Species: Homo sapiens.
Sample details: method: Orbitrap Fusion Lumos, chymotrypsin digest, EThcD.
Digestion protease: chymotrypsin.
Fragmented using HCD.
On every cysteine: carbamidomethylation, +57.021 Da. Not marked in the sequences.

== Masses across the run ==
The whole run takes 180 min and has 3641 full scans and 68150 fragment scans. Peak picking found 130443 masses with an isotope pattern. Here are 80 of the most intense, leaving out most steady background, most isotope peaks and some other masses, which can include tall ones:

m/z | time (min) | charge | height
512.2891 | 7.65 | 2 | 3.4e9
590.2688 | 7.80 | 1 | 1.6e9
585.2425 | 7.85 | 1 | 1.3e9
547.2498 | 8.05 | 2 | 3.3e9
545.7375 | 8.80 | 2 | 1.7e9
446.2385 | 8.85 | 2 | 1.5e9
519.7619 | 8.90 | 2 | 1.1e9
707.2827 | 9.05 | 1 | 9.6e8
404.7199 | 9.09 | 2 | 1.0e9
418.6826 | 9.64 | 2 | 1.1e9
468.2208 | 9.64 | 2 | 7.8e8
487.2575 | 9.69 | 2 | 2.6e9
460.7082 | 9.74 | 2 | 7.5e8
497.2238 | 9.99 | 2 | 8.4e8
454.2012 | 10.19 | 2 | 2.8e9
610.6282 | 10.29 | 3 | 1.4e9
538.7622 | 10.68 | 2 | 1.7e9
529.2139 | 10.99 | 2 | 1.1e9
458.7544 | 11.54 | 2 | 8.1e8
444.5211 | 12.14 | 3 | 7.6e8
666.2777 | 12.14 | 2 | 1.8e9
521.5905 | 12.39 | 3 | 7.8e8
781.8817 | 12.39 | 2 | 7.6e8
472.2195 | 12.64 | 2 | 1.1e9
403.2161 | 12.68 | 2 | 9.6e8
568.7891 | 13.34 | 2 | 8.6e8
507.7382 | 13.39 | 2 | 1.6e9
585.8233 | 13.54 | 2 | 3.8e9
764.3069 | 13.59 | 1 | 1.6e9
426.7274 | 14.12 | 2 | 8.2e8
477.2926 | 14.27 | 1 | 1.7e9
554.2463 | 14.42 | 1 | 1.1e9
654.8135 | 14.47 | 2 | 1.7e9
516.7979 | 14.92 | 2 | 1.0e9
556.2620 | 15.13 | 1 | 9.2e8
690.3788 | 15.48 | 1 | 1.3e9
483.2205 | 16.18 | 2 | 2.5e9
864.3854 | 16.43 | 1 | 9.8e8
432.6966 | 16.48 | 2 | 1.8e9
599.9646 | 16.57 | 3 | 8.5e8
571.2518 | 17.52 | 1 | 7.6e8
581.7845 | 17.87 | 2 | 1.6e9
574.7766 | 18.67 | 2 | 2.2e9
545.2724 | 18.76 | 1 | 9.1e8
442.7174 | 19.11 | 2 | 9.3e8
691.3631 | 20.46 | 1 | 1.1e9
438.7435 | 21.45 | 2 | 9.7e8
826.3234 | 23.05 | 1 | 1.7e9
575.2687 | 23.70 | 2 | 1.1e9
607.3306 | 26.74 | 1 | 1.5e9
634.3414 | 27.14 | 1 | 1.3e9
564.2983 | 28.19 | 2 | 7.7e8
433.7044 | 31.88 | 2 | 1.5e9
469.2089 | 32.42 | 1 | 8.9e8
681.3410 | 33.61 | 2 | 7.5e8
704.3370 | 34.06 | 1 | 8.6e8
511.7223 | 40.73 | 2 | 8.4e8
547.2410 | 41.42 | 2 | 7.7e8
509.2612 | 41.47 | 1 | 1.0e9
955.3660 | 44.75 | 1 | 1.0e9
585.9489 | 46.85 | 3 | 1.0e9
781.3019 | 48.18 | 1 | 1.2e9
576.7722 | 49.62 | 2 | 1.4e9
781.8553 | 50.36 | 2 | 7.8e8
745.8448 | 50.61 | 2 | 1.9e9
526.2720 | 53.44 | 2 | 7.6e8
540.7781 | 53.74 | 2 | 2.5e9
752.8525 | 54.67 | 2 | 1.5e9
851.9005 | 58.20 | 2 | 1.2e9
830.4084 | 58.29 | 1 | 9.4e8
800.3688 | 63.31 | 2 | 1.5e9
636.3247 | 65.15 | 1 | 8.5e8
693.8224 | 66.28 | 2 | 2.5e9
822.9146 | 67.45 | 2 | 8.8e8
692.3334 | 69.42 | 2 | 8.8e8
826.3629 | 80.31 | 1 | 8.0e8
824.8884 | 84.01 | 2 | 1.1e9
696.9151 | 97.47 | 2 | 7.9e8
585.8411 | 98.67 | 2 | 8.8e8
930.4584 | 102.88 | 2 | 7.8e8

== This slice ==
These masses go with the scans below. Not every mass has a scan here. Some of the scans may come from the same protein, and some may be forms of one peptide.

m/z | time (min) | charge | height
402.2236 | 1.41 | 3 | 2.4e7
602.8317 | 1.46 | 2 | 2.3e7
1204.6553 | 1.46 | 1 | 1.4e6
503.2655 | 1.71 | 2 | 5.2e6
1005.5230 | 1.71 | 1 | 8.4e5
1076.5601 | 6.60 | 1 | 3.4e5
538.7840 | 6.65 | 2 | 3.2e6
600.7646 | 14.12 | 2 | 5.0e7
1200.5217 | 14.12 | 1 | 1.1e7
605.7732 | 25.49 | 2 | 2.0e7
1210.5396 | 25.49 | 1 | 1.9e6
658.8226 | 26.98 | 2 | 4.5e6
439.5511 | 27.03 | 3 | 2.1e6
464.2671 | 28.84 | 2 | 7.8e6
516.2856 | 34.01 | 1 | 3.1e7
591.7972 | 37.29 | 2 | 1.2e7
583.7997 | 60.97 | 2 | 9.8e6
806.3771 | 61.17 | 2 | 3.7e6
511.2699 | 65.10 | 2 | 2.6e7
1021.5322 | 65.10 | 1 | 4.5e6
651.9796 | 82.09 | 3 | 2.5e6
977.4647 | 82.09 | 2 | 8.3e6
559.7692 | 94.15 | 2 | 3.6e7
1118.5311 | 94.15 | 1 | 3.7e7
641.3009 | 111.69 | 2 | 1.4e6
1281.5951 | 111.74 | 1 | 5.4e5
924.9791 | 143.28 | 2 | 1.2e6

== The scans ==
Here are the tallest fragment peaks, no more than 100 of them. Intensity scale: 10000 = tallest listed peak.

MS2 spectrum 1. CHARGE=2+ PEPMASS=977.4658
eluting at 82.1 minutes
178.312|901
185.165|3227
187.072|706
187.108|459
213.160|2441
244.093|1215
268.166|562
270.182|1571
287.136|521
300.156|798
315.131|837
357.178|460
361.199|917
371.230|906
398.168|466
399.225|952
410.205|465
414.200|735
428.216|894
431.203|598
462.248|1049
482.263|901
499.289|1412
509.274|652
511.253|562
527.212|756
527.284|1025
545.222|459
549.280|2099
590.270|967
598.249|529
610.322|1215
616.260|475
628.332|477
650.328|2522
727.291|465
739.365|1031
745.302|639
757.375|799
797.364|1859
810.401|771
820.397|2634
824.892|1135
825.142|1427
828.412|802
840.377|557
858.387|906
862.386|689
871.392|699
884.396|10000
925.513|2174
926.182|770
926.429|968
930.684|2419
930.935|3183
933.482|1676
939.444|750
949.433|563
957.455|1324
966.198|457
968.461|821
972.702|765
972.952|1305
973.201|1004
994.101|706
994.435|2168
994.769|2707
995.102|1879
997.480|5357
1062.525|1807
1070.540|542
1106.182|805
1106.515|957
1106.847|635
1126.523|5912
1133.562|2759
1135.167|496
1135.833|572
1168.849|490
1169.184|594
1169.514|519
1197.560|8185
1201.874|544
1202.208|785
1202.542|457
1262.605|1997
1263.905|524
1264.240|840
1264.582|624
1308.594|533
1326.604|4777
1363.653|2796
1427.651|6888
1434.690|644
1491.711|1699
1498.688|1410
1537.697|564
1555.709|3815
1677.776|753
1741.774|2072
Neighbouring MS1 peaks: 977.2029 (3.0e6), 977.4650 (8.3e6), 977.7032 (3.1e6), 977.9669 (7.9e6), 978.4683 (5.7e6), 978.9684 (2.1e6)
Ranking:
- VLGEGATEAEISM[Oxidation]TSTRW (confident)
Interpreted peaks: 185.165 -> a2; 187.072 -> int GE; 213.160 -> b2; 244.093 -> int GEG; 270.182 -> b3; 300.156 -> int LGE; 315.131 -> int GEGA; 357.178 -> int LGEG; 361.199 -> y2; 371.230 -> a4; 399.225 -> b4; 462.248 -> y3; 499.289 -> a6; 509.274 -> b6-H2O; 527.284 -> b6; 549.280 -> y4; 610.322 -> b7-H2O; 628.332 -> b7; 650.328 -> y5; 739.365 -> b8-H2O; 757.375 -> b8; 797.364 -> y6; 810.401 -> b9-H2O; 820.397 -> y7-CH4SO; 828.412 -> b9; 862.386 -> y16-H2O++; 871.392 -> y16++; 884.396 -> y7; 933.482 -> y8-CH4SO; 939.444 -> b10-H2O; 957.455 -> b10; 968.461 -> prec-H2O++; 997.480 -> y8; 1062.525 -> y9-CH4SO; 1070.540 -> b11; 1126.523 -> y9; 1133.562 -> y10-CH4SO; 1197.560 -> y10; 1262.605 -> y11-CH4SO; 1308.594 -> y11-H2O; 1326.604 -> y11; 1363.653 -> y12-CH4SO; 1427.651 -> y12; 1434.690 -> y13-CH4SO; 1491.711 -> y14-CH4SO; 1498.688 -> y13; 1537.697 -> y14-H2O; 1555.709 -> y14; 1677.776 -> y16-CH4SO; 1741.774 -> y16

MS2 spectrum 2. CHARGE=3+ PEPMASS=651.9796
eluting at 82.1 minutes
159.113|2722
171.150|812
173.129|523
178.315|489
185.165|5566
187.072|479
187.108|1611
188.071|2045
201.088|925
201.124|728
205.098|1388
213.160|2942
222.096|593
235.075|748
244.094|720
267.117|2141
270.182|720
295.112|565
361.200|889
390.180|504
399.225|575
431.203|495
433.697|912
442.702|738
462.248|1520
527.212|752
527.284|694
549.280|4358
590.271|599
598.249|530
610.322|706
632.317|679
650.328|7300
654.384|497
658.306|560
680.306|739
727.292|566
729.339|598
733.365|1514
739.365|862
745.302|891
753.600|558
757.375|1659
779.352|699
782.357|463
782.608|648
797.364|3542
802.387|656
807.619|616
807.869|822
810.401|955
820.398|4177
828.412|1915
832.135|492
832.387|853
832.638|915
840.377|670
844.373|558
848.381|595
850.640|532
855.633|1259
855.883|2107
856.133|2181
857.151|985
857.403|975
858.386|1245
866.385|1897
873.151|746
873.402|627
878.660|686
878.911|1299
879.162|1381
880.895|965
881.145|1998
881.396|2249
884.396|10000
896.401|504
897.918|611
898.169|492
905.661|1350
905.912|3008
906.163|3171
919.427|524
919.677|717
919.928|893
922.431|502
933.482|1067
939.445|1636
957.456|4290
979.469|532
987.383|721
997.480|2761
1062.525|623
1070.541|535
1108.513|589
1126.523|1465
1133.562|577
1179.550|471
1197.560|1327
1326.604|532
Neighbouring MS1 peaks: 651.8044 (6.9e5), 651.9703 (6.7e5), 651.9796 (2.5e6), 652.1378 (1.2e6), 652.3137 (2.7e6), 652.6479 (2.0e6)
Same neutral mass as scan 1, at another charge and at about the same time. The peaks in common include that scan's y4, y5, y6, y7, y8, y9, y10 and y11.
Ranking:
- VLGEGATEAEISM[Oxidation]TSTRW (confident)
Interpreted peaks: 173.129 -> int IS-CO; 185.165 -> a2; 187.072 -> int GE; 201.088 -> int EA; 201.124 -> int IS; 205.098 -> y1; 213.160 -> b2; 235.075 -> int SM[Oxidation]; 244.094 -> int GEG; 270.182 -> b3; 361.200 -> y2; 390.180 -> y6-H2O++; 399.225 -> b4; 433.697 -> y7-H2O++; 442.702 -> y7++; 462.248 -> y3; 527.284 -> b6; 549.280 -> y4; 610.322 -> b7-H2O; 632.317 -> y5-H2O; 650.328 -> y5; 733.365 -> y6-CH4SO; 739.365 -> b8-H2O; 757.375 -> b8; 779.352 -> y6-H2O; 797.364 -> y6; 810.401 -> b9-H2O; 820.398 -> y7-CH4SO; 828.412 -> b9; 866.385 -> y7-H2O; 884.396 -> y7; 919.427 -> y17-NH3++; 919.928 -> y17-NH3++ isotope; 933.482 -> y8-CH4SO; 939.445 -> b10-H2O; 957.456 -> b10; 979.469 -> y8-H2O; 997.480 -> y8; 1062.525 -> y9-CH4SO; 1070.541 -> b11; 1108.513 -> y9-H2O; 1126.523 -> y9; 1133.562 -> y10-CH4SO; 1179.550 -> y10-H2O; 1197.560 -> y10; 1326.604 -> y11

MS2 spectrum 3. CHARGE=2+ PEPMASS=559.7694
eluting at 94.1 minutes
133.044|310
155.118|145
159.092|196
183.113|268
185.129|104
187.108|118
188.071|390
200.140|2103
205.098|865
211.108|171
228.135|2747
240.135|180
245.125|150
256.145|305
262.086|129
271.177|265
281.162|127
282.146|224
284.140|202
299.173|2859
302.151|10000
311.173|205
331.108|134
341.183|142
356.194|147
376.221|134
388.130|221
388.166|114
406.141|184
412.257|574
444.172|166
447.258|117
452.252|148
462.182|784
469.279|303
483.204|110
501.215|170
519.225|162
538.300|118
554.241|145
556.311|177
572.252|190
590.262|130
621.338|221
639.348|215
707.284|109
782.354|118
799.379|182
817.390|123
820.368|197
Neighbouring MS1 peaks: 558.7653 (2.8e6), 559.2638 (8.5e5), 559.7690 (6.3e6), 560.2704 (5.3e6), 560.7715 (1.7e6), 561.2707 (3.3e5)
Ranking:
- NLAIGSTCPW (confident)
Interpreted peaks: 133.044 -> imm C(cam); 159.092 -> imm W; 185.129 -> int LA; 200.140 -> a2; 205.098 -> y1; 211.108 -> b2-NH3; 228.135 -> b2; 262.086 -> int TC; 271.177 -> a3; 281.162 -> b3-H2O; 282.146 -> b3-NH3; 284.140 -> y2-H2O; 299.173 -> b3; 302.151 -> y2; 406.141 -> int GSTC; 412.257 -> b4; 444.172 -> y3-H2O; 452.252 -> b5-NH3; 462.182 -> y3; 469.279 -> b5; 538.300 -> b6-H2O; 556.311 -> b6; 639.348 -> b7-H2O; 707.284 -> y6; 799.379 -> b8-H2O; 817.390 -> b8; 820.368 -> y7

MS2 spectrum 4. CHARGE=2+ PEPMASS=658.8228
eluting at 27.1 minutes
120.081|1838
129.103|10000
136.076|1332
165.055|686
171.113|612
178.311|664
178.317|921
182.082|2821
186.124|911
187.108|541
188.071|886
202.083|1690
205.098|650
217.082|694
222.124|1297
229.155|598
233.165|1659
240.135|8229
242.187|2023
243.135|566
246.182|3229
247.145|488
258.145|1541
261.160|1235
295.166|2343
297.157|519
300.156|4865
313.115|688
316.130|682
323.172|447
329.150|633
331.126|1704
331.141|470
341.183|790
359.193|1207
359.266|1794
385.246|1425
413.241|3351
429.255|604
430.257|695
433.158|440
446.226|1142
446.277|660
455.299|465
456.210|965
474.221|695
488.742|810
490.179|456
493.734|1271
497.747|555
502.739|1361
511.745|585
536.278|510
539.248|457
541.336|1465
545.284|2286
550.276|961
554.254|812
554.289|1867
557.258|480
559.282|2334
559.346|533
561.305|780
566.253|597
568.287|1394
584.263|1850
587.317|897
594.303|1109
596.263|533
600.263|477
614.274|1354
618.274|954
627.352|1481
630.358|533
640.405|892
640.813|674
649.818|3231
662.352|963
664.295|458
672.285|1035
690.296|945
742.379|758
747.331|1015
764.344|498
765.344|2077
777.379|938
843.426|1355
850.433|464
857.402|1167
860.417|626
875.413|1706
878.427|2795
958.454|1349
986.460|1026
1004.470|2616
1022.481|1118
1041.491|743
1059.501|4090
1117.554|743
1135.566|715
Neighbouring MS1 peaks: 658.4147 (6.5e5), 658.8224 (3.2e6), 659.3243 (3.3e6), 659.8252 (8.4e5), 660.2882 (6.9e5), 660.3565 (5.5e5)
Ranking:
- EKTDTDGKFLY (confident)
Interpreted peaks: 120.081 -> imm F; 136.076 -> imm Y; 182.082 -> y1; 240.135 -> b2-H2O; 258.145 -> b2; 295.166 -> y2; 341.183 -> b3-H2O; 359.193 -> b3; 433.158 -> int TDTD; 446.226 -> a4; 446.277 -> int GKFL; 456.210 -> b4-H2O; 474.221 -> b4; 502.739 -> b9-H2O++; 511.745 -> b9++; 557.258 -> b5-H2O; 559.282 -> b10-H2O++; 568.287 -> b10++; 594.303 -> y10++; 627.352 -> y5; 649.818 -> prec-H2O++; 672.285 -> b6-H2O; 690.296 -> b6; 742.379 -> y6; 843.426 -> y7; 857.402 -> b8-H2O; 875.413 -> b8; 958.454 -> y8; 1004.470 -> b9-H2O; 1022.481 -> b9; 1041.491 -> y9-H2O; 1059.501 -> y9; 1117.554 -> b10-H2O; 1135.566 -> b10

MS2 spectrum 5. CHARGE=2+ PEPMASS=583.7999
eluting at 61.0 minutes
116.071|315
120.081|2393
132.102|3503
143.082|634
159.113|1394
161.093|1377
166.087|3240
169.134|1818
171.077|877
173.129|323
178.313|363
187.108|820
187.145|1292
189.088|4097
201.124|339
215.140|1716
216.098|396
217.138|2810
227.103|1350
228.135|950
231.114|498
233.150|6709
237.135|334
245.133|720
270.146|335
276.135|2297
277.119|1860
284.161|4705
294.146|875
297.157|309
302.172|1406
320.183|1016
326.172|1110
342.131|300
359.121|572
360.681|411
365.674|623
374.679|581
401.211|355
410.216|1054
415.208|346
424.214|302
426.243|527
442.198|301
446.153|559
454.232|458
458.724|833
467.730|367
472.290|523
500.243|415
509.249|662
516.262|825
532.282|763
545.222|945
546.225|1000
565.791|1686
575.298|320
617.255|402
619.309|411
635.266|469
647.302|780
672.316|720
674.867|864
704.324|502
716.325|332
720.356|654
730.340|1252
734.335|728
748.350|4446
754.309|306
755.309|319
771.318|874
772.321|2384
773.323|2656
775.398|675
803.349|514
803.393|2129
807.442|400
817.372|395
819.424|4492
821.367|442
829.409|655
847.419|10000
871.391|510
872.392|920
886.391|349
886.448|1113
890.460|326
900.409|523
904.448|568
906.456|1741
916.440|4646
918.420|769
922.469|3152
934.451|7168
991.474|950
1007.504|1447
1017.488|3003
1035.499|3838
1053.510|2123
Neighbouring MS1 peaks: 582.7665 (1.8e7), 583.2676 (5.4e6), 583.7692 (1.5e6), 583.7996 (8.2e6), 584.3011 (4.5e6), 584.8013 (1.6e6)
Ranking:
- IMDRMTVSTL (confident)
Interpreted peaks: 132.102 -> y1; 159.113 -> int VS-CO; 161.093 -> int ST-CO; 171.077 -> int ST-H2O; 173.129 -> int TV-CO; 187.108 -> int VS; 189.088 -> int ST; 201.124 -> int TV; 215.140 -> y2-H2O; 217.138 -> a2; 233.150 -> y2; 245.133 -> b2; 302.172 -> y3-H2O; 320.183 -> y3; 365.674 -> b6-H2O++; 374.679 -> b6++; 415.208 -> b7-H2O++; 424.214 -> b7++; 458.724 -> b8-H2O++; 467.730 -> b8++; 509.249 -> b9-H2O++; 516.262 -> b4; 619.309 -> a5; 647.302 -> b5; 720.356 -> a6; 730.340 -> b6-H2O; 748.350 -> b6; 807.442 -> y7; 819.424 -> a7; 829.409 -> b7-H2O; 847.419 -> b7; 906.456 -> a8; 916.440 -> b8-H2O; 922.469 -> y8; 934.451 -> b8; 1007.504 -> a9; 1017.488 -> b9-H2O; 1035.499 -> b9; 1053.510 -> y9

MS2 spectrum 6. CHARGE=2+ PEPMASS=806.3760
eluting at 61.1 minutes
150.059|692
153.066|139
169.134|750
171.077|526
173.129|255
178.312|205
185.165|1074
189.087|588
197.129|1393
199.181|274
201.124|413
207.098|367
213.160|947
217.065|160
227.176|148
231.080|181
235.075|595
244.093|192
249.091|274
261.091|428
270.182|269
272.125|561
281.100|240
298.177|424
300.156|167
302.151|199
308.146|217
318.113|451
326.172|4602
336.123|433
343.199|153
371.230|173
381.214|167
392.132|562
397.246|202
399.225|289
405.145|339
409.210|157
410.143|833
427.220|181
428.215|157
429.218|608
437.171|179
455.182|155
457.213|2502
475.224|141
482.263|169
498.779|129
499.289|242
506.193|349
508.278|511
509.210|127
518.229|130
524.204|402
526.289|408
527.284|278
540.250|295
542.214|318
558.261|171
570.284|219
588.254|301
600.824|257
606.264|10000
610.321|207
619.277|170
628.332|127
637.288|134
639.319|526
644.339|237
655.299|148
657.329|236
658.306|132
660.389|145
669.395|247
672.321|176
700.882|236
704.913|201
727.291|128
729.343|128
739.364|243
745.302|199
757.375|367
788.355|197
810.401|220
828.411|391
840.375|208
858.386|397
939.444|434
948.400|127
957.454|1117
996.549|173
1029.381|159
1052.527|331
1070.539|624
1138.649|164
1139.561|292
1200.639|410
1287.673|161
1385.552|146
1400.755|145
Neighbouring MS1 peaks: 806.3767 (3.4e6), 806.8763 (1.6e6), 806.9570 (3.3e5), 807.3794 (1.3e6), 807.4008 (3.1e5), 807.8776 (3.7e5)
Compared with scan 2, this peptide measures about 342.18 Da lighter. Recurring here: that scan's b2, b3, b4, b6, b8, b9, b10 and b11. Moved by the same mass: that scan's y4 to 207.098 (y2 here), y5 to 308.146 (y3 here), y6 to 455.182 (y4 here), y7 to 542.214 (y5 here), y8 to 655.299 (y6 here).
Ranking:
- VLGEGATEAEISM[Oxidation]TST (confident)
Interpreted peaks: 185.165 -> a2; 189.087 -> y2-H2O; 207.098 -> y2; 213.160 -> b2; 244.093 -> int GEG; 270.182 -> b3; 300.156 -> int LGE; 308.146 -> y3; 318.113 -> int SM[Oxidation]T-H2O; 336.123 -> int SM[Oxidation]T; 371.230 -> a4; 381.214 -> b4-H2O; 399.225 -> b4; 437.171 -> y4-H2O; 455.182 -> y4; 499.289 -> a6; 524.204 -> y5-H2O; 527.284 -> b6; 542.214 -> y5; 610.321 -> b7-H2O; 628.332 -> b7; 637.288 -> y6-H2O; 655.299 -> y6; 739.364 -> b8-H2O; 757.375 -> b8; 810.401 -> b9-H2O; 828.411 -> b9; 939.444 -> b10-H2O; 957.454 -> b10; 1052.527 -> b11-H2O; 1070.539 -> b11; 1139.561 -> b12-H2O

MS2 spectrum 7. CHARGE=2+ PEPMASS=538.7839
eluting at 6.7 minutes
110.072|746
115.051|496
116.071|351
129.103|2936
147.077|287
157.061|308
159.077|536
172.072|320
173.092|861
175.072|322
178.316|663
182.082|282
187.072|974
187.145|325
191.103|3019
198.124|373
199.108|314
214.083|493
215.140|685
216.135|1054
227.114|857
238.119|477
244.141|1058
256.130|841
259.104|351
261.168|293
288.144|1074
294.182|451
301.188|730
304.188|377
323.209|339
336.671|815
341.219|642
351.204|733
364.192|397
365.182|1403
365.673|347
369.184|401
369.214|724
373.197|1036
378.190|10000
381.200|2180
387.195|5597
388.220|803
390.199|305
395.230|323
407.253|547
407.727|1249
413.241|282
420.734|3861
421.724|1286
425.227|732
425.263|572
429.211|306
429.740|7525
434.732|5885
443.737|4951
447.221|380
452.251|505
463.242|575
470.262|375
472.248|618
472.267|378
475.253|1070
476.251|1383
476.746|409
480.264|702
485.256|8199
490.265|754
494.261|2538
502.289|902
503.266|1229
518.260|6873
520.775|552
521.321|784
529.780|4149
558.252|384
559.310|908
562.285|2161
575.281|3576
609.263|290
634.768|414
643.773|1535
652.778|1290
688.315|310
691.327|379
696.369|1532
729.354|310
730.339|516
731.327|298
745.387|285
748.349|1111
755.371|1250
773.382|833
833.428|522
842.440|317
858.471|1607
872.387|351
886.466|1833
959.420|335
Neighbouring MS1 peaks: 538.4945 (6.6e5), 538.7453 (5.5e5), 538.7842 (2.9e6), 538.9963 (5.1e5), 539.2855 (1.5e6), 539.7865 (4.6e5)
Ranking:
- SRHHGPTITA (confident)
Interpreted peaks: 110.072 -> imm H; 173.092 -> y2-H2O; 187.145 -> int TI-CO; 191.103 -> y2; 199.108 -> int PT; 215.140 -> int TI; 227.114 -> b2-NH3; 238.119 -> int GPT-H2O; 244.141 -> b2; 256.130 -> int GPT; 288.144 -> b5++; 304.188 -> y3; 336.671 -> b6++; 369.214 -> int GPTI; 378.190 -> b7-H2O++; 381.200 -> b3; 387.195 -> b7++; 413.241 -> int PTIT; 434.732 -> b8-H2O++; 443.737 -> b8++; 485.256 -> b9-H2O++; 490.265 -> a4; 494.261 -> b9++; 502.289 -> y5; 518.260 -> b4; 529.780 -> prec-H2O++; 558.252 -> b5-NH3; 559.310 -> y6; 575.281 -> b5; 696.369 -> y7; 745.387 -> a7; 755.371 -> b7-H2O; 773.382 -> b7; 833.428 -> y8; 858.471 -> a8; 886.466 -> b8

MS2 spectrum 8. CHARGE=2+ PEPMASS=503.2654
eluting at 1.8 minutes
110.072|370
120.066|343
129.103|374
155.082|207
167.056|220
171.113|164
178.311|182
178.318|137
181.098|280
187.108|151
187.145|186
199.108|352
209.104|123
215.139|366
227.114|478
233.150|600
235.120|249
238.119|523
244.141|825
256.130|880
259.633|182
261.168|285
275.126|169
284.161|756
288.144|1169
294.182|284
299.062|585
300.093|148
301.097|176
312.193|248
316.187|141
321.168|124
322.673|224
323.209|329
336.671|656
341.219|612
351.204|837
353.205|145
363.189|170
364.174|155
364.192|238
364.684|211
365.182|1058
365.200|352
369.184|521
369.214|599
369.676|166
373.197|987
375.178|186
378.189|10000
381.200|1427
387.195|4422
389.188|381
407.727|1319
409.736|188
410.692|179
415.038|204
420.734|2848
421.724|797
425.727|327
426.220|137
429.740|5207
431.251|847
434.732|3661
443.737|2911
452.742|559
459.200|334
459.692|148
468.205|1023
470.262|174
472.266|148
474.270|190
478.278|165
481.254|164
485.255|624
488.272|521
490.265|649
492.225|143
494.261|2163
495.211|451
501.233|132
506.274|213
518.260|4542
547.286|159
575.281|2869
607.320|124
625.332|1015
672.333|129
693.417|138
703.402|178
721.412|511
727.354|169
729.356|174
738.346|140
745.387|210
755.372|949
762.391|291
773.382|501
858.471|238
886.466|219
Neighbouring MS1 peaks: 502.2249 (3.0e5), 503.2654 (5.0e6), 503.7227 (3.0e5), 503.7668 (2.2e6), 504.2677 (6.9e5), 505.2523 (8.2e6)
Compared with scan 7, the neutral mass is about 71.04 Da lighter. The peaks in common include scan 7's b4, b5, b5++, b6++, b7, b7++, b8 and b8++. Moved by the same mass: scan 7's y2 to 120.066 (y1 here), y3 to 233.150 (y2 here), y5 to 431.251 (y4 here), y6 to 488.272 (y5 here), y7 to 625.332 (y6 here).
Ranking:
- SRHHGPTIT (confident)
Interpreted peaks: 110.072 -> imm H; 120.066 -> y1; 155.082 -> int GP; 171.113 -> int PT-CO; 181.098 -> int PT-H2O; 199.108 -> int PT; 215.139 -> y2-H2O; 227.114 -> b2-NH3; 233.150 -> y2; 238.119 -> int GPT-H2O; 244.141 -> b2; 256.130 -> int GPT; 259.633 -> b4++; 275.126 -> int HH; 288.144 -> b5++; 294.182 -> int PTI-H2O; 312.193 -> int PTI; 316.187 -> y3-H2O; 336.671 -> b6++; 353.205 -> a3; 363.189 -> b3-H2O; 364.174 -> b3-NH3; 369.214 -> int GPTI; 378.189 -> b7-H2O++; 381.200 -> b3; 387.195 -> b7++; 431.251 -> y4; 434.732 -> b8-H2O++; 443.737 -> b8++; 470.262 -> y5-H2O; 488.272 -> y5; 490.265 -> a4; 494.261 -> prec-H2O++; 501.233 -> b4-NH3; 518.260 -> b4; 547.286 -> a5; 575.281 -> b5; 607.320 -> y6-H2O; 625.332 -> y6; 672.333 -> b6; 745.387 -> a7; 755.372 -> b7-H2O; 762.391 -> y7; 773.382 -> b7; 858.471 -> a8; 886.466 -> b8

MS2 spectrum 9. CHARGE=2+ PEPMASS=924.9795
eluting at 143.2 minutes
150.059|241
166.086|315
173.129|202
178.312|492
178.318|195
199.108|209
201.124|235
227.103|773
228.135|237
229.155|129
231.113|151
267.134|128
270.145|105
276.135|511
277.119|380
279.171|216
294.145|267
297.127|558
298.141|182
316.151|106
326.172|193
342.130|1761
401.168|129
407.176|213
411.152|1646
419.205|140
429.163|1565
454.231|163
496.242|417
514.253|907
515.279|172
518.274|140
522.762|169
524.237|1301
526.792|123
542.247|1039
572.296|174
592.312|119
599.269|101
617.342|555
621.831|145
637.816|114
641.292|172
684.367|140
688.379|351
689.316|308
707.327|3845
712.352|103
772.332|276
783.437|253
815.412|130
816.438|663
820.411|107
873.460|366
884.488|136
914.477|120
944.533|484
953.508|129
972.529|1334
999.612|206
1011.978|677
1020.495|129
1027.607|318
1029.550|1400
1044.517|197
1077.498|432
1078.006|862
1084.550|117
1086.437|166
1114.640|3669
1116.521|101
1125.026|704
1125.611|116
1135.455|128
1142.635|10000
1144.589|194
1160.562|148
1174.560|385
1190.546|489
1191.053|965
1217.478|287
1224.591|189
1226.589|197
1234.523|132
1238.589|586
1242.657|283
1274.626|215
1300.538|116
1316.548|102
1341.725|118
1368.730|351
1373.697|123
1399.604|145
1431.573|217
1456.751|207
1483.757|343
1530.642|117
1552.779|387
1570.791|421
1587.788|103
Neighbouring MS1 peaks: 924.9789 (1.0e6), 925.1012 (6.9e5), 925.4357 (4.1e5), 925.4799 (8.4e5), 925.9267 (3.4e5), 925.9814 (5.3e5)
Ranking:
- DFRVVAQGVGIPEDSIF (confident)
Interpreted peaks: 166.086 -> y1; 173.129 -> int SI-CO; 199.108 -> int PE-CO; 201.124 -> int SI; 227.103 -> int PE; 279.171 -> y2; 298.141 -> int DSI-H2O; 316.151 -> int DSI; 342.130 -> int PED; 419.205 -> b3; 429.163 -> int PEDS; 515.279 -> b10++; 518.274 -> b4; 542.247 -> int PEDSI; 617.342 -> b5; 688.379 -> b6; 689.316 -> y6-H2O; 707.327 -> y6; 816.438 -> b7; 820.411 -> y7; 873.460 -> b8; 944.533 -> a9; 972.529 -> b9; 1029.550 -> b10; 1114.640 -> a11; 1125.611 -> b11-NH3; 1142.635 -> b11; 1368.730 -> b13; 1483.757 -> b14; 1552.779 -> b15-H2O; 1570.791 -> b15

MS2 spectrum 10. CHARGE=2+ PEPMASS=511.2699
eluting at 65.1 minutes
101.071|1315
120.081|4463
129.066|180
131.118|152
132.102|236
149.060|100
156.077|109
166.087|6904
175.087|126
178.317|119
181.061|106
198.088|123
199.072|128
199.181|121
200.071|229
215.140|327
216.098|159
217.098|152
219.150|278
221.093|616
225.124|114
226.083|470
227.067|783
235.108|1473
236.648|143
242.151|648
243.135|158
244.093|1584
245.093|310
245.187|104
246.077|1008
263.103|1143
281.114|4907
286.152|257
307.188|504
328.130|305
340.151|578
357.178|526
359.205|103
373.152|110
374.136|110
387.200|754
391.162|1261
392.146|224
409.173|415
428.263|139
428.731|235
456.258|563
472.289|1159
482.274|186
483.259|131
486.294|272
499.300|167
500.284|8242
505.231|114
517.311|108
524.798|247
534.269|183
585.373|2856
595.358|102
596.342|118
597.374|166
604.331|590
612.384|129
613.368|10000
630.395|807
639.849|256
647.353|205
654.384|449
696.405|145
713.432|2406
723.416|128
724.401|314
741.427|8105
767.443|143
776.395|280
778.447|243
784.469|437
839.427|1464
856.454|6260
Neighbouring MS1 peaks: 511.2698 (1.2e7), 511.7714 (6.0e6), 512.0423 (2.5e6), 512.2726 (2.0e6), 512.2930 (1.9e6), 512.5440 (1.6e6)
Ranking:
- RETLLQDF (confident)
Interpreted peaks: 101.071 -> imm Q; 120.081 -> imm F; 166.087 -> y1; 215.140 -> int TL; 216.098 -> int QD-CO; 242.151 -> int LQ; 244.093 -> int QD; 263.103 -> y2-H2O; 281.114 -> y2; 286.152 -> b2; 307.188 -> b5++; 357.178 -> int LQD; 359.205 -> a3; 387.200 -> b3; 391.162 -> y3-H2O; 392.146 -> y3-NH3; 409.173 -> y3; 428.731 -> b7++; 472.289 -> a4; 482.274 -> b4-H2O; 483.259 -> b4-NH3; 500.284 -> b4; 505.231 -> y4-NH3; 585.373 -> a5; 595.358 -> b5-H2O; 596.342 -> b5-NH3; 613.368 -> b5; 713.432 -> a6; 723.416 -> b6-H2O; 724.401 -> b6-NH3; 741.427 -> b6; 839.427 -> b7-NH3; 856.454 -> b7

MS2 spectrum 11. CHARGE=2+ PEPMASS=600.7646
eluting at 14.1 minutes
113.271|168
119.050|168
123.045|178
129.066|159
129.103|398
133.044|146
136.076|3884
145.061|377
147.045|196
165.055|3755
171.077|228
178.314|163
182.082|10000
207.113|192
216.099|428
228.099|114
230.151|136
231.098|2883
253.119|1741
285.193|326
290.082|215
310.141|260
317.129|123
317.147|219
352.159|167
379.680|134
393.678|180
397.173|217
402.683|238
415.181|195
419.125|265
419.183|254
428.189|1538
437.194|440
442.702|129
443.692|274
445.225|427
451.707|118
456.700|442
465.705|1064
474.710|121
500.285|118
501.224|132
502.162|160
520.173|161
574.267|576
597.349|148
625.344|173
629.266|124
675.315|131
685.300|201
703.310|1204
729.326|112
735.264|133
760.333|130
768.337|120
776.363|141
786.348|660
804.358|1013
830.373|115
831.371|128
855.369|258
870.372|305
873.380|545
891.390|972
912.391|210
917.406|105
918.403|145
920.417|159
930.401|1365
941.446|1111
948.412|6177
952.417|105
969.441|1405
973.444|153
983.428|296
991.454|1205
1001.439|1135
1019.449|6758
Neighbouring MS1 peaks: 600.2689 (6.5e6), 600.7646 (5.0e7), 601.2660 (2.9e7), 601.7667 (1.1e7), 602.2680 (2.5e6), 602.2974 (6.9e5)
Ranking:
- KGVCEETSGAY (confident)
Interpreted peaks: 129.066 -> int GA; 133.044 -> imm C(cam); 136.076 -> imm Y; 145.061 -> int SG; 182.082 -> y1; 216.099 -> int SGA; 231.098 -> int ET; 253.119 -> y2; 285.193 -> b3; 290.082 -> int CE; 310.141 -> y3; 317.129 -> int GVC; 317.147 -> int TSGA; 352.159 -> b6++; 393.678 -> b7-H2O++; 397.173 -> y4; 402.683 -> b7++; 419.125 -> int CEE; 437.194 -> b8-H2O++; 445.225 -> b4; 465.705 -> b9-H2O++; 474.710 -> b9++; 501.224 -> b10-H2O++; 520.173 -> int CEET; 574.267 -> b5; 675.315 -> a6; 685.300 -> b6-H2O; 703.310 -> b6; 776.363 -> a7; 786.348 -> b7-H2O; 804.358 -> b7; 873.380 -> b8-H2O; 891.390 -> b8; 920.417 -> a9; 930.401 -> b9-H2O; 948.412 -> b9; 991.454 -> a10; 1001.439 -> b10-H2O; 1019.449 -> b10

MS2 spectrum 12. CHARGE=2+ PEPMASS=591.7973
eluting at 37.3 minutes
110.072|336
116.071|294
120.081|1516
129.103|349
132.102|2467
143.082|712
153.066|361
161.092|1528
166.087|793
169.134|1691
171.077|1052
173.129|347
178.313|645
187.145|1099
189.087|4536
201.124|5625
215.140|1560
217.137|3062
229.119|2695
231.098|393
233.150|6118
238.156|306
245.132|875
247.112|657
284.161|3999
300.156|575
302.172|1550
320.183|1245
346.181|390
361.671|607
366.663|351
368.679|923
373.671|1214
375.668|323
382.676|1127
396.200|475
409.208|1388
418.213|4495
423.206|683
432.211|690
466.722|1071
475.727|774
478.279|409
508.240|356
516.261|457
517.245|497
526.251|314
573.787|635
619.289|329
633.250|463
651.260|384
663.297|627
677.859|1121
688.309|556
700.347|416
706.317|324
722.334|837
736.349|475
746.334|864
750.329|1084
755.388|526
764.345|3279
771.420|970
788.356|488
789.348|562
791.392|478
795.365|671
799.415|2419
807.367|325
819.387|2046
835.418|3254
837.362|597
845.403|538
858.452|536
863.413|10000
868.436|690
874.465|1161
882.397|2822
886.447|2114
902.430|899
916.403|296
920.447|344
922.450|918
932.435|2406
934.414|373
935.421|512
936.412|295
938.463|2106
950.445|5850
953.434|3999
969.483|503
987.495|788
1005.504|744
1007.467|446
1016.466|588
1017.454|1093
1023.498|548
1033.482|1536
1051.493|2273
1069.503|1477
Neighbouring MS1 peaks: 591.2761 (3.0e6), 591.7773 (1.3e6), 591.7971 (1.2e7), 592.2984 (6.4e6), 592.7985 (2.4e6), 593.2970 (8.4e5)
Relative to scan 5, this peptide measures about 15.99 Da heavier. Recurring here: that scan's b2, b4, y1, y2 and y3. Shifted by that mass, divided by the ion's charge: scan 5's b5 to 663.297, b6 to 764.345, b6++ to 382.676, b7 to 863.413, b7++ to 432.211.
Ranking:
- IMDRM[Oxidation]TVSTL (confident)
Interpreted peaks: 132.102 -> y1; 161.092 -> int ST-CO; 171.077 -> int ST-H2O; 173.129 -> int TV-CO; 189.087 -> int ST; 201.124 -> int TV; 215.140 -> y2-H2O; 217.137 -> a2; 233.150 -> y2; 245.132 -> b2; 302.172 -> y3-H2O; 320.183 -> y3; 373.671 -> b6-H2O++; 382.676 -> b6++; 423.206 -> b7-H2O++; 432.211 -> b7++; 466.722 -> b8-H2O++; 475.727 -> b8++; 516.261 -> b4; 517.245 -> b9-H2O++; 526.251 -> b9++; 663.297 -> b5; 700.347 -> b6-CH4SO; 736.349 -> a6; 746.334 -> b6-H2O; 764.345 -> b6; 799.415 -> b7-CH4SO; 835.418 -> a7; 845.403 -> b7-H2O; 863.413 -> b7; 874.465 -> y8-CH4SO; 886.447 -> b8-CH4SO; 920.447 -> y8-H2O; 922.450 -> a8; 932.435 -> b8-H2O; 938.463 -> y8; 950.445 -> b8; 987.495 -> b9-CH4SO; 1005.504 -> y9-CH4SO; 1023.498 -> a9; 1033.482 -> b9-H2O; 1051.493 -> b9; 1069.503 -> y9

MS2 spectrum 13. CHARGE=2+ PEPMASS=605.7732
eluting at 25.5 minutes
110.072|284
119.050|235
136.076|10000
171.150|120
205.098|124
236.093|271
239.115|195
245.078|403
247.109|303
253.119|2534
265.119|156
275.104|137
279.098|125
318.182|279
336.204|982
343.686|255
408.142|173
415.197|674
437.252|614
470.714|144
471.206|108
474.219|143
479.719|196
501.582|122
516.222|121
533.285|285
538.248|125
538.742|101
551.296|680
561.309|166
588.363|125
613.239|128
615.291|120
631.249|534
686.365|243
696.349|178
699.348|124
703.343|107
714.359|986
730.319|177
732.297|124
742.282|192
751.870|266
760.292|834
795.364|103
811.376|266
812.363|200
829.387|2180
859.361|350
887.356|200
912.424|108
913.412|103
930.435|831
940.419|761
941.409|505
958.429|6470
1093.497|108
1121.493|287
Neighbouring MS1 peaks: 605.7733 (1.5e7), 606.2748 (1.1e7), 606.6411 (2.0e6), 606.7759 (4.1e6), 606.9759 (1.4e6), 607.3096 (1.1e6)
Ranking:
- VVHTNYDEYA (confident)
Interpreted peaks: 110.072 -> imm H; 136.076 -> imm Y; 171.150 -> a2; 239.115 -> int HT; 245.078 -> int DE; 253.119 -> y2; 279.098 -> int YD; 336.204 -> b3; 408.142 -> int YDE; 415.197 -> b7++; 437.252 -> b4; 470.714 -> b8-H2O++; 471.206 -> b8-NH3++; 479.719 -> b8++; 516.222 -> int HTNY; 533.285 -> b5-H2O; 551.296 -> b5; 686.365 -> a6; 696.349 -> b6-H2O; 714.359 -> b6; 811.376 -> b7-H2O; 812.363 -> b7-NH3; 829.387 -> b7; 930.435 -> a8; 940.419 -> b8-H2O; 941.409 -> b8-NH3; 958.429 -> b8; 1093.497 -> a9; 1121.493 -> b9

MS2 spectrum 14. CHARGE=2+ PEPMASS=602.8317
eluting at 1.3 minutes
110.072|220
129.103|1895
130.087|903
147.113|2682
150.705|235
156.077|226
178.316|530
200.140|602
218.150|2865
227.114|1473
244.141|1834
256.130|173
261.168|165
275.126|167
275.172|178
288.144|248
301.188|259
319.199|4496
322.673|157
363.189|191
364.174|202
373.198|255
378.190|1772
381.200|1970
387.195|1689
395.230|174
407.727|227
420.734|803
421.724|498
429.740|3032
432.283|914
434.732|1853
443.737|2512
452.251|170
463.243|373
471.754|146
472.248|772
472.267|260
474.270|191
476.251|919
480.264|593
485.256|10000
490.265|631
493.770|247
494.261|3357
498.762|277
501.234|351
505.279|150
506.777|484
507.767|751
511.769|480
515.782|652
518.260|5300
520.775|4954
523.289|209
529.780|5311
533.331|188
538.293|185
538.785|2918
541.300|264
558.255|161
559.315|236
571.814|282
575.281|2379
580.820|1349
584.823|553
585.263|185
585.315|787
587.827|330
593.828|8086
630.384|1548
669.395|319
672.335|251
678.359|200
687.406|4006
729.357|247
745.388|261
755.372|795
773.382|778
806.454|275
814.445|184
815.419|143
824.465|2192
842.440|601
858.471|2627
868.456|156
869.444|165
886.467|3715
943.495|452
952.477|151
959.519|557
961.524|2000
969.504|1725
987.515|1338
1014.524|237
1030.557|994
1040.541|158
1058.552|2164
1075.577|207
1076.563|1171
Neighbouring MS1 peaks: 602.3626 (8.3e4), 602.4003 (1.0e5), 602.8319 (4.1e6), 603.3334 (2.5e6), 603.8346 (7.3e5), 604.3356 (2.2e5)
Compared with scan 7, this peptide measures about 128.10 Da heavier. Recurring here: scan 7's b4, b5, b5++, b7, b7++, b8, b8++ and b9++. Shifted by that mass: scan 7's y2 to 319.199 (y3 here), y3 to 432.283 (y4 here), y5 to 630.384 (y6 here), y6 to 687.406 (y7 here), y7 to 824.465 (y8 here).
Ranking:
- SRHHGPTITAK (confident)
Interpreted peaks: 110.072 -> imm H; 129.103 -> y1-H2O; 130.087 -> y1-NH3; 147.113 -> y1; 200.140 -> y2-H2O; 218.150 -> y2; 227.114 -> b2-NH3; 244.141 -> b2; 256.130 -> int GPT; 275.126 -> int HH; 288.144 -> b5++; 301.188 -> y3-H2O; 319.199 -> y3; 363.189 -> b3-H2O; 364.174 -> b3-NH3; 378.190 -> b7-H2O++; 381.200 -> b3; 387.195 -> b7++; 432.283 -> y4; 434.732 -> b8-H2O++; 443.737 -> b8++; 485.256 -> b9-H2O++; 490.265 -> a4; 494.261 -> b9++; 501.234 -> b4-NH3; 518.260 -> b4; 520.775 -> b10-H2O++; 529.780 -> b10++; 533.331 -> y5; 558.255 -> b5-NH3; 559.315 -> y10++; 575.281 -> b5; 593.828 -> prec-H2O++; 630.384 -> y6; 669.395 -> y7-H2O; 672.335 -> b6; 687.406 -> y7; 745.388 -> a7; 755.372 -> b7-H2O; 773.382 -> b7; 806.454 -> y8-H2O; 824.465 -> y8; 858.471 -> a8; 868.456 -> b8-H2O; 869.444 -> b8-NH3; 886.467 -> b8; 959.519 -> a9; 961.524 -> y9; 969.504 -> b9-H2O; 987.515 -> b9; 1030.557 -> a10; 1040.541 -> b10-H2O; 1058.552 -> b10

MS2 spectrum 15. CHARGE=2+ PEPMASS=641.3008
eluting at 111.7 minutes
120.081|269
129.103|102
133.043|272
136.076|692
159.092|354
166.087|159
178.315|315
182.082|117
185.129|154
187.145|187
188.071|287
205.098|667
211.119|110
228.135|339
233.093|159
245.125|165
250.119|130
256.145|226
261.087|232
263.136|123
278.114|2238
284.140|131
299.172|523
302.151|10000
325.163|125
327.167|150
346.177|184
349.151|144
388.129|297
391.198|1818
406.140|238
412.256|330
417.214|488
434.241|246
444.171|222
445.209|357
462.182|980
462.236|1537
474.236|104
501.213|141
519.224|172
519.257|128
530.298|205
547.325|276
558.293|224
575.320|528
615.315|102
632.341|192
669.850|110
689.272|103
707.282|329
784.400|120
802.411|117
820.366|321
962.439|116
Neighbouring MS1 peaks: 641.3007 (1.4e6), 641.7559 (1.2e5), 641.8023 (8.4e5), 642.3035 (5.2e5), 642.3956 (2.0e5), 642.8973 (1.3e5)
Compared with scan 3, the neutral mass is about 163.06 Da heavier. Recurring here: that scan's y1, y2, y3, y6 and y7. Shifted by that mass: that scan's b2 to 391.198 (b3 here), b3 to 462.236 (b4 here), b4 to 575.320 (b5 here), b5 to 632.341 (b6 here).
Ranking:
- YNLAIGSTCPW (confident)
Interpreted peaks: 133.043 -> imm C(cam); 136.076 -> imm Y; 159.092 -> imm W; 185.129 -> int LA; 205.098 -> y1; 228.135 -> int NL; 250.119 -> a2; 261.087 -> b2-NH3; 278.114 -> b2; 284.140 -> y2-H2O; 299.172 -> int NLA; 302.151 -> y2; 391.198 -> b3; 406.140 -> int GSTC; 412.256 -> int NLAI; 434.241 -> a4; 444.171 -> y3-H2O; 445.209 -> b4-NH3; 462.182 -> y3; 462.236 -> b4; 547.325 -> a5; 558.293 -> b5-NH3; 575.320 -> b5; 615.315 -> b6-NH3; 632.341 -> b6; 689.272 -> y6-H2O; 707.282 -> y6; 802.411 -> b8-H2O; 820.366 -> y7; 962.439 -> b9-H2O

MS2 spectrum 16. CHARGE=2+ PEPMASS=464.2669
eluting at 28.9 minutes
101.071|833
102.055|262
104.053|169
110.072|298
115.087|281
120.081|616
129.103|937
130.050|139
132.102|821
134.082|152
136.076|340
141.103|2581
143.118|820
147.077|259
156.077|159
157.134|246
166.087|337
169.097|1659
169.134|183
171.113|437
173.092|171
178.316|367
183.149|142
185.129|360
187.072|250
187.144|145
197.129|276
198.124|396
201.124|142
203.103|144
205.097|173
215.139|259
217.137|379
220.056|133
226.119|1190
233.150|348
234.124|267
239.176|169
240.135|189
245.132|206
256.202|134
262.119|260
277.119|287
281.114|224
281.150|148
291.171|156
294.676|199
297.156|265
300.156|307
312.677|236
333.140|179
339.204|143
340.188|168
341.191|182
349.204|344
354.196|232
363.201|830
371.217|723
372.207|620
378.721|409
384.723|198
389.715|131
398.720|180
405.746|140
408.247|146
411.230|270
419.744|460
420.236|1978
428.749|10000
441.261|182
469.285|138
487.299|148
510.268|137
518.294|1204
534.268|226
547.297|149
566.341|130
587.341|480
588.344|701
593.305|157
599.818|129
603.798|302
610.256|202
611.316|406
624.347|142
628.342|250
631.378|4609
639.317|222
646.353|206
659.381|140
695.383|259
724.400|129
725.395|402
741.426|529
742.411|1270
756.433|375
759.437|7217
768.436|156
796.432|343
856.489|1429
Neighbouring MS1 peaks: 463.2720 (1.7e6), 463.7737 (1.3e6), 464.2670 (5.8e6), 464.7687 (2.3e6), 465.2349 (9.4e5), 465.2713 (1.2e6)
Ranking:
- APQLRETL (confident)
Interpreted peaks: 101.071 -> imm Q; 102.055 -> imm E; 132.102 -> y1; 141.103 -> a2; 169.097 -> b2; 198.124 -> int PQ-CO; 215.139 -> y2-H2O; 226.119 -> int PQ; 233.150 -> y2; 297.156 -> b3; 339.204 -> int PQL; 371.217 -> y6-H2O++; 389.715 -> b7-H2O++; 398.720 -> b7++; 419.744 -> y7-H2O++; 420.236 -> y7-NH3++; 428.749 -> y7++; 518.294 -> y4; 566.341 -> b5; 624.347 -> int PQLRE; 631.378 -> y5; 695.383 -> b6; 725.395 -> int PQLRET; 741.426 -> y6-H2O; 742.411 -> y6-NH3; 759.437 -> y6; 768.436 -> a7; 796.432 -> b7; 856.489 -> y7

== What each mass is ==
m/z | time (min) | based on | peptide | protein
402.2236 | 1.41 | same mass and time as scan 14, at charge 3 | SRHHGPTITAK | AMBP
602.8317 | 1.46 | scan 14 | SRHHGPTITAK | AMBP
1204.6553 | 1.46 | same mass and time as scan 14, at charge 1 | SRHHGPTITAK | AMBP
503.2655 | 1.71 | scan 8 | SRHHGPTIT | AMBP
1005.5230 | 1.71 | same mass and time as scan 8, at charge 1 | SRHHGPTIT | AMBP
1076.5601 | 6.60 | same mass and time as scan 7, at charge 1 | SRHHGPTITA | AMBP
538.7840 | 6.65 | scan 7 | SRHHGPTITA | AMBP
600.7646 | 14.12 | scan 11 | KGVCEETSGAY | AMBP
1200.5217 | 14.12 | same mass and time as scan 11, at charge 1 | KGVCEETSGAY | AMBP
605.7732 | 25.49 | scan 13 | VVHTNYDEYA | AMBP
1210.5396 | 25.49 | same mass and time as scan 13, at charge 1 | VVHTNYDEYA | AMBP
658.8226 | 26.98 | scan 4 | EKTDTDGKFLY | AMBP
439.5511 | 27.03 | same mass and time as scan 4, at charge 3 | EKTDTDGKFLY | AMBP
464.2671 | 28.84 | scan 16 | APQLRETL | AMBP
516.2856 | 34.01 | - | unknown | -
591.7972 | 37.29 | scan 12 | IMDRM[Oxidation]TVSTL | AMBP
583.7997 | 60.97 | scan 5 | IMDRMTVSTL | AMBP
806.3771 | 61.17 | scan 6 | VLGEGATEAEISM[Oxidation]TST | AMBP
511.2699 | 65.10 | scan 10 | RETLLQDF | AMBP
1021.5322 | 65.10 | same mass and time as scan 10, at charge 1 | RETLLQDF | AMBP
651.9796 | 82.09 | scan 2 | VLGEGATEAEISM[Oxidation]TSTRW | AMBP
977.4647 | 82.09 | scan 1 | VLGEGATEAEISM[Oxidation]TSTRW | AMBP
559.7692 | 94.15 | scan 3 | NLAIGSTCPW | AMBP
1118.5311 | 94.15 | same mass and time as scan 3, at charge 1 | NLAIGSTCPW | AMBP
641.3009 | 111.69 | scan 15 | YNLAIGSTCPW | AMBP
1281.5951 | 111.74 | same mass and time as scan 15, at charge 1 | YNLAIGSTCPW | AMBP
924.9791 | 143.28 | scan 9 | DFRVVAQGVGIPEDSIF | AMBP

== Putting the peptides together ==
- Scans 1, 2, 3, 4, 5, 6, 7, 8, 9, 10, 11, 12, 13, 14, 15 and 16: 14 peptides of Protein AMBP (AMBP, P02760). These scans cover residues 45-55, 59-86, 88-109, 122-131, 139-149 and 154-180 of its 352 residues.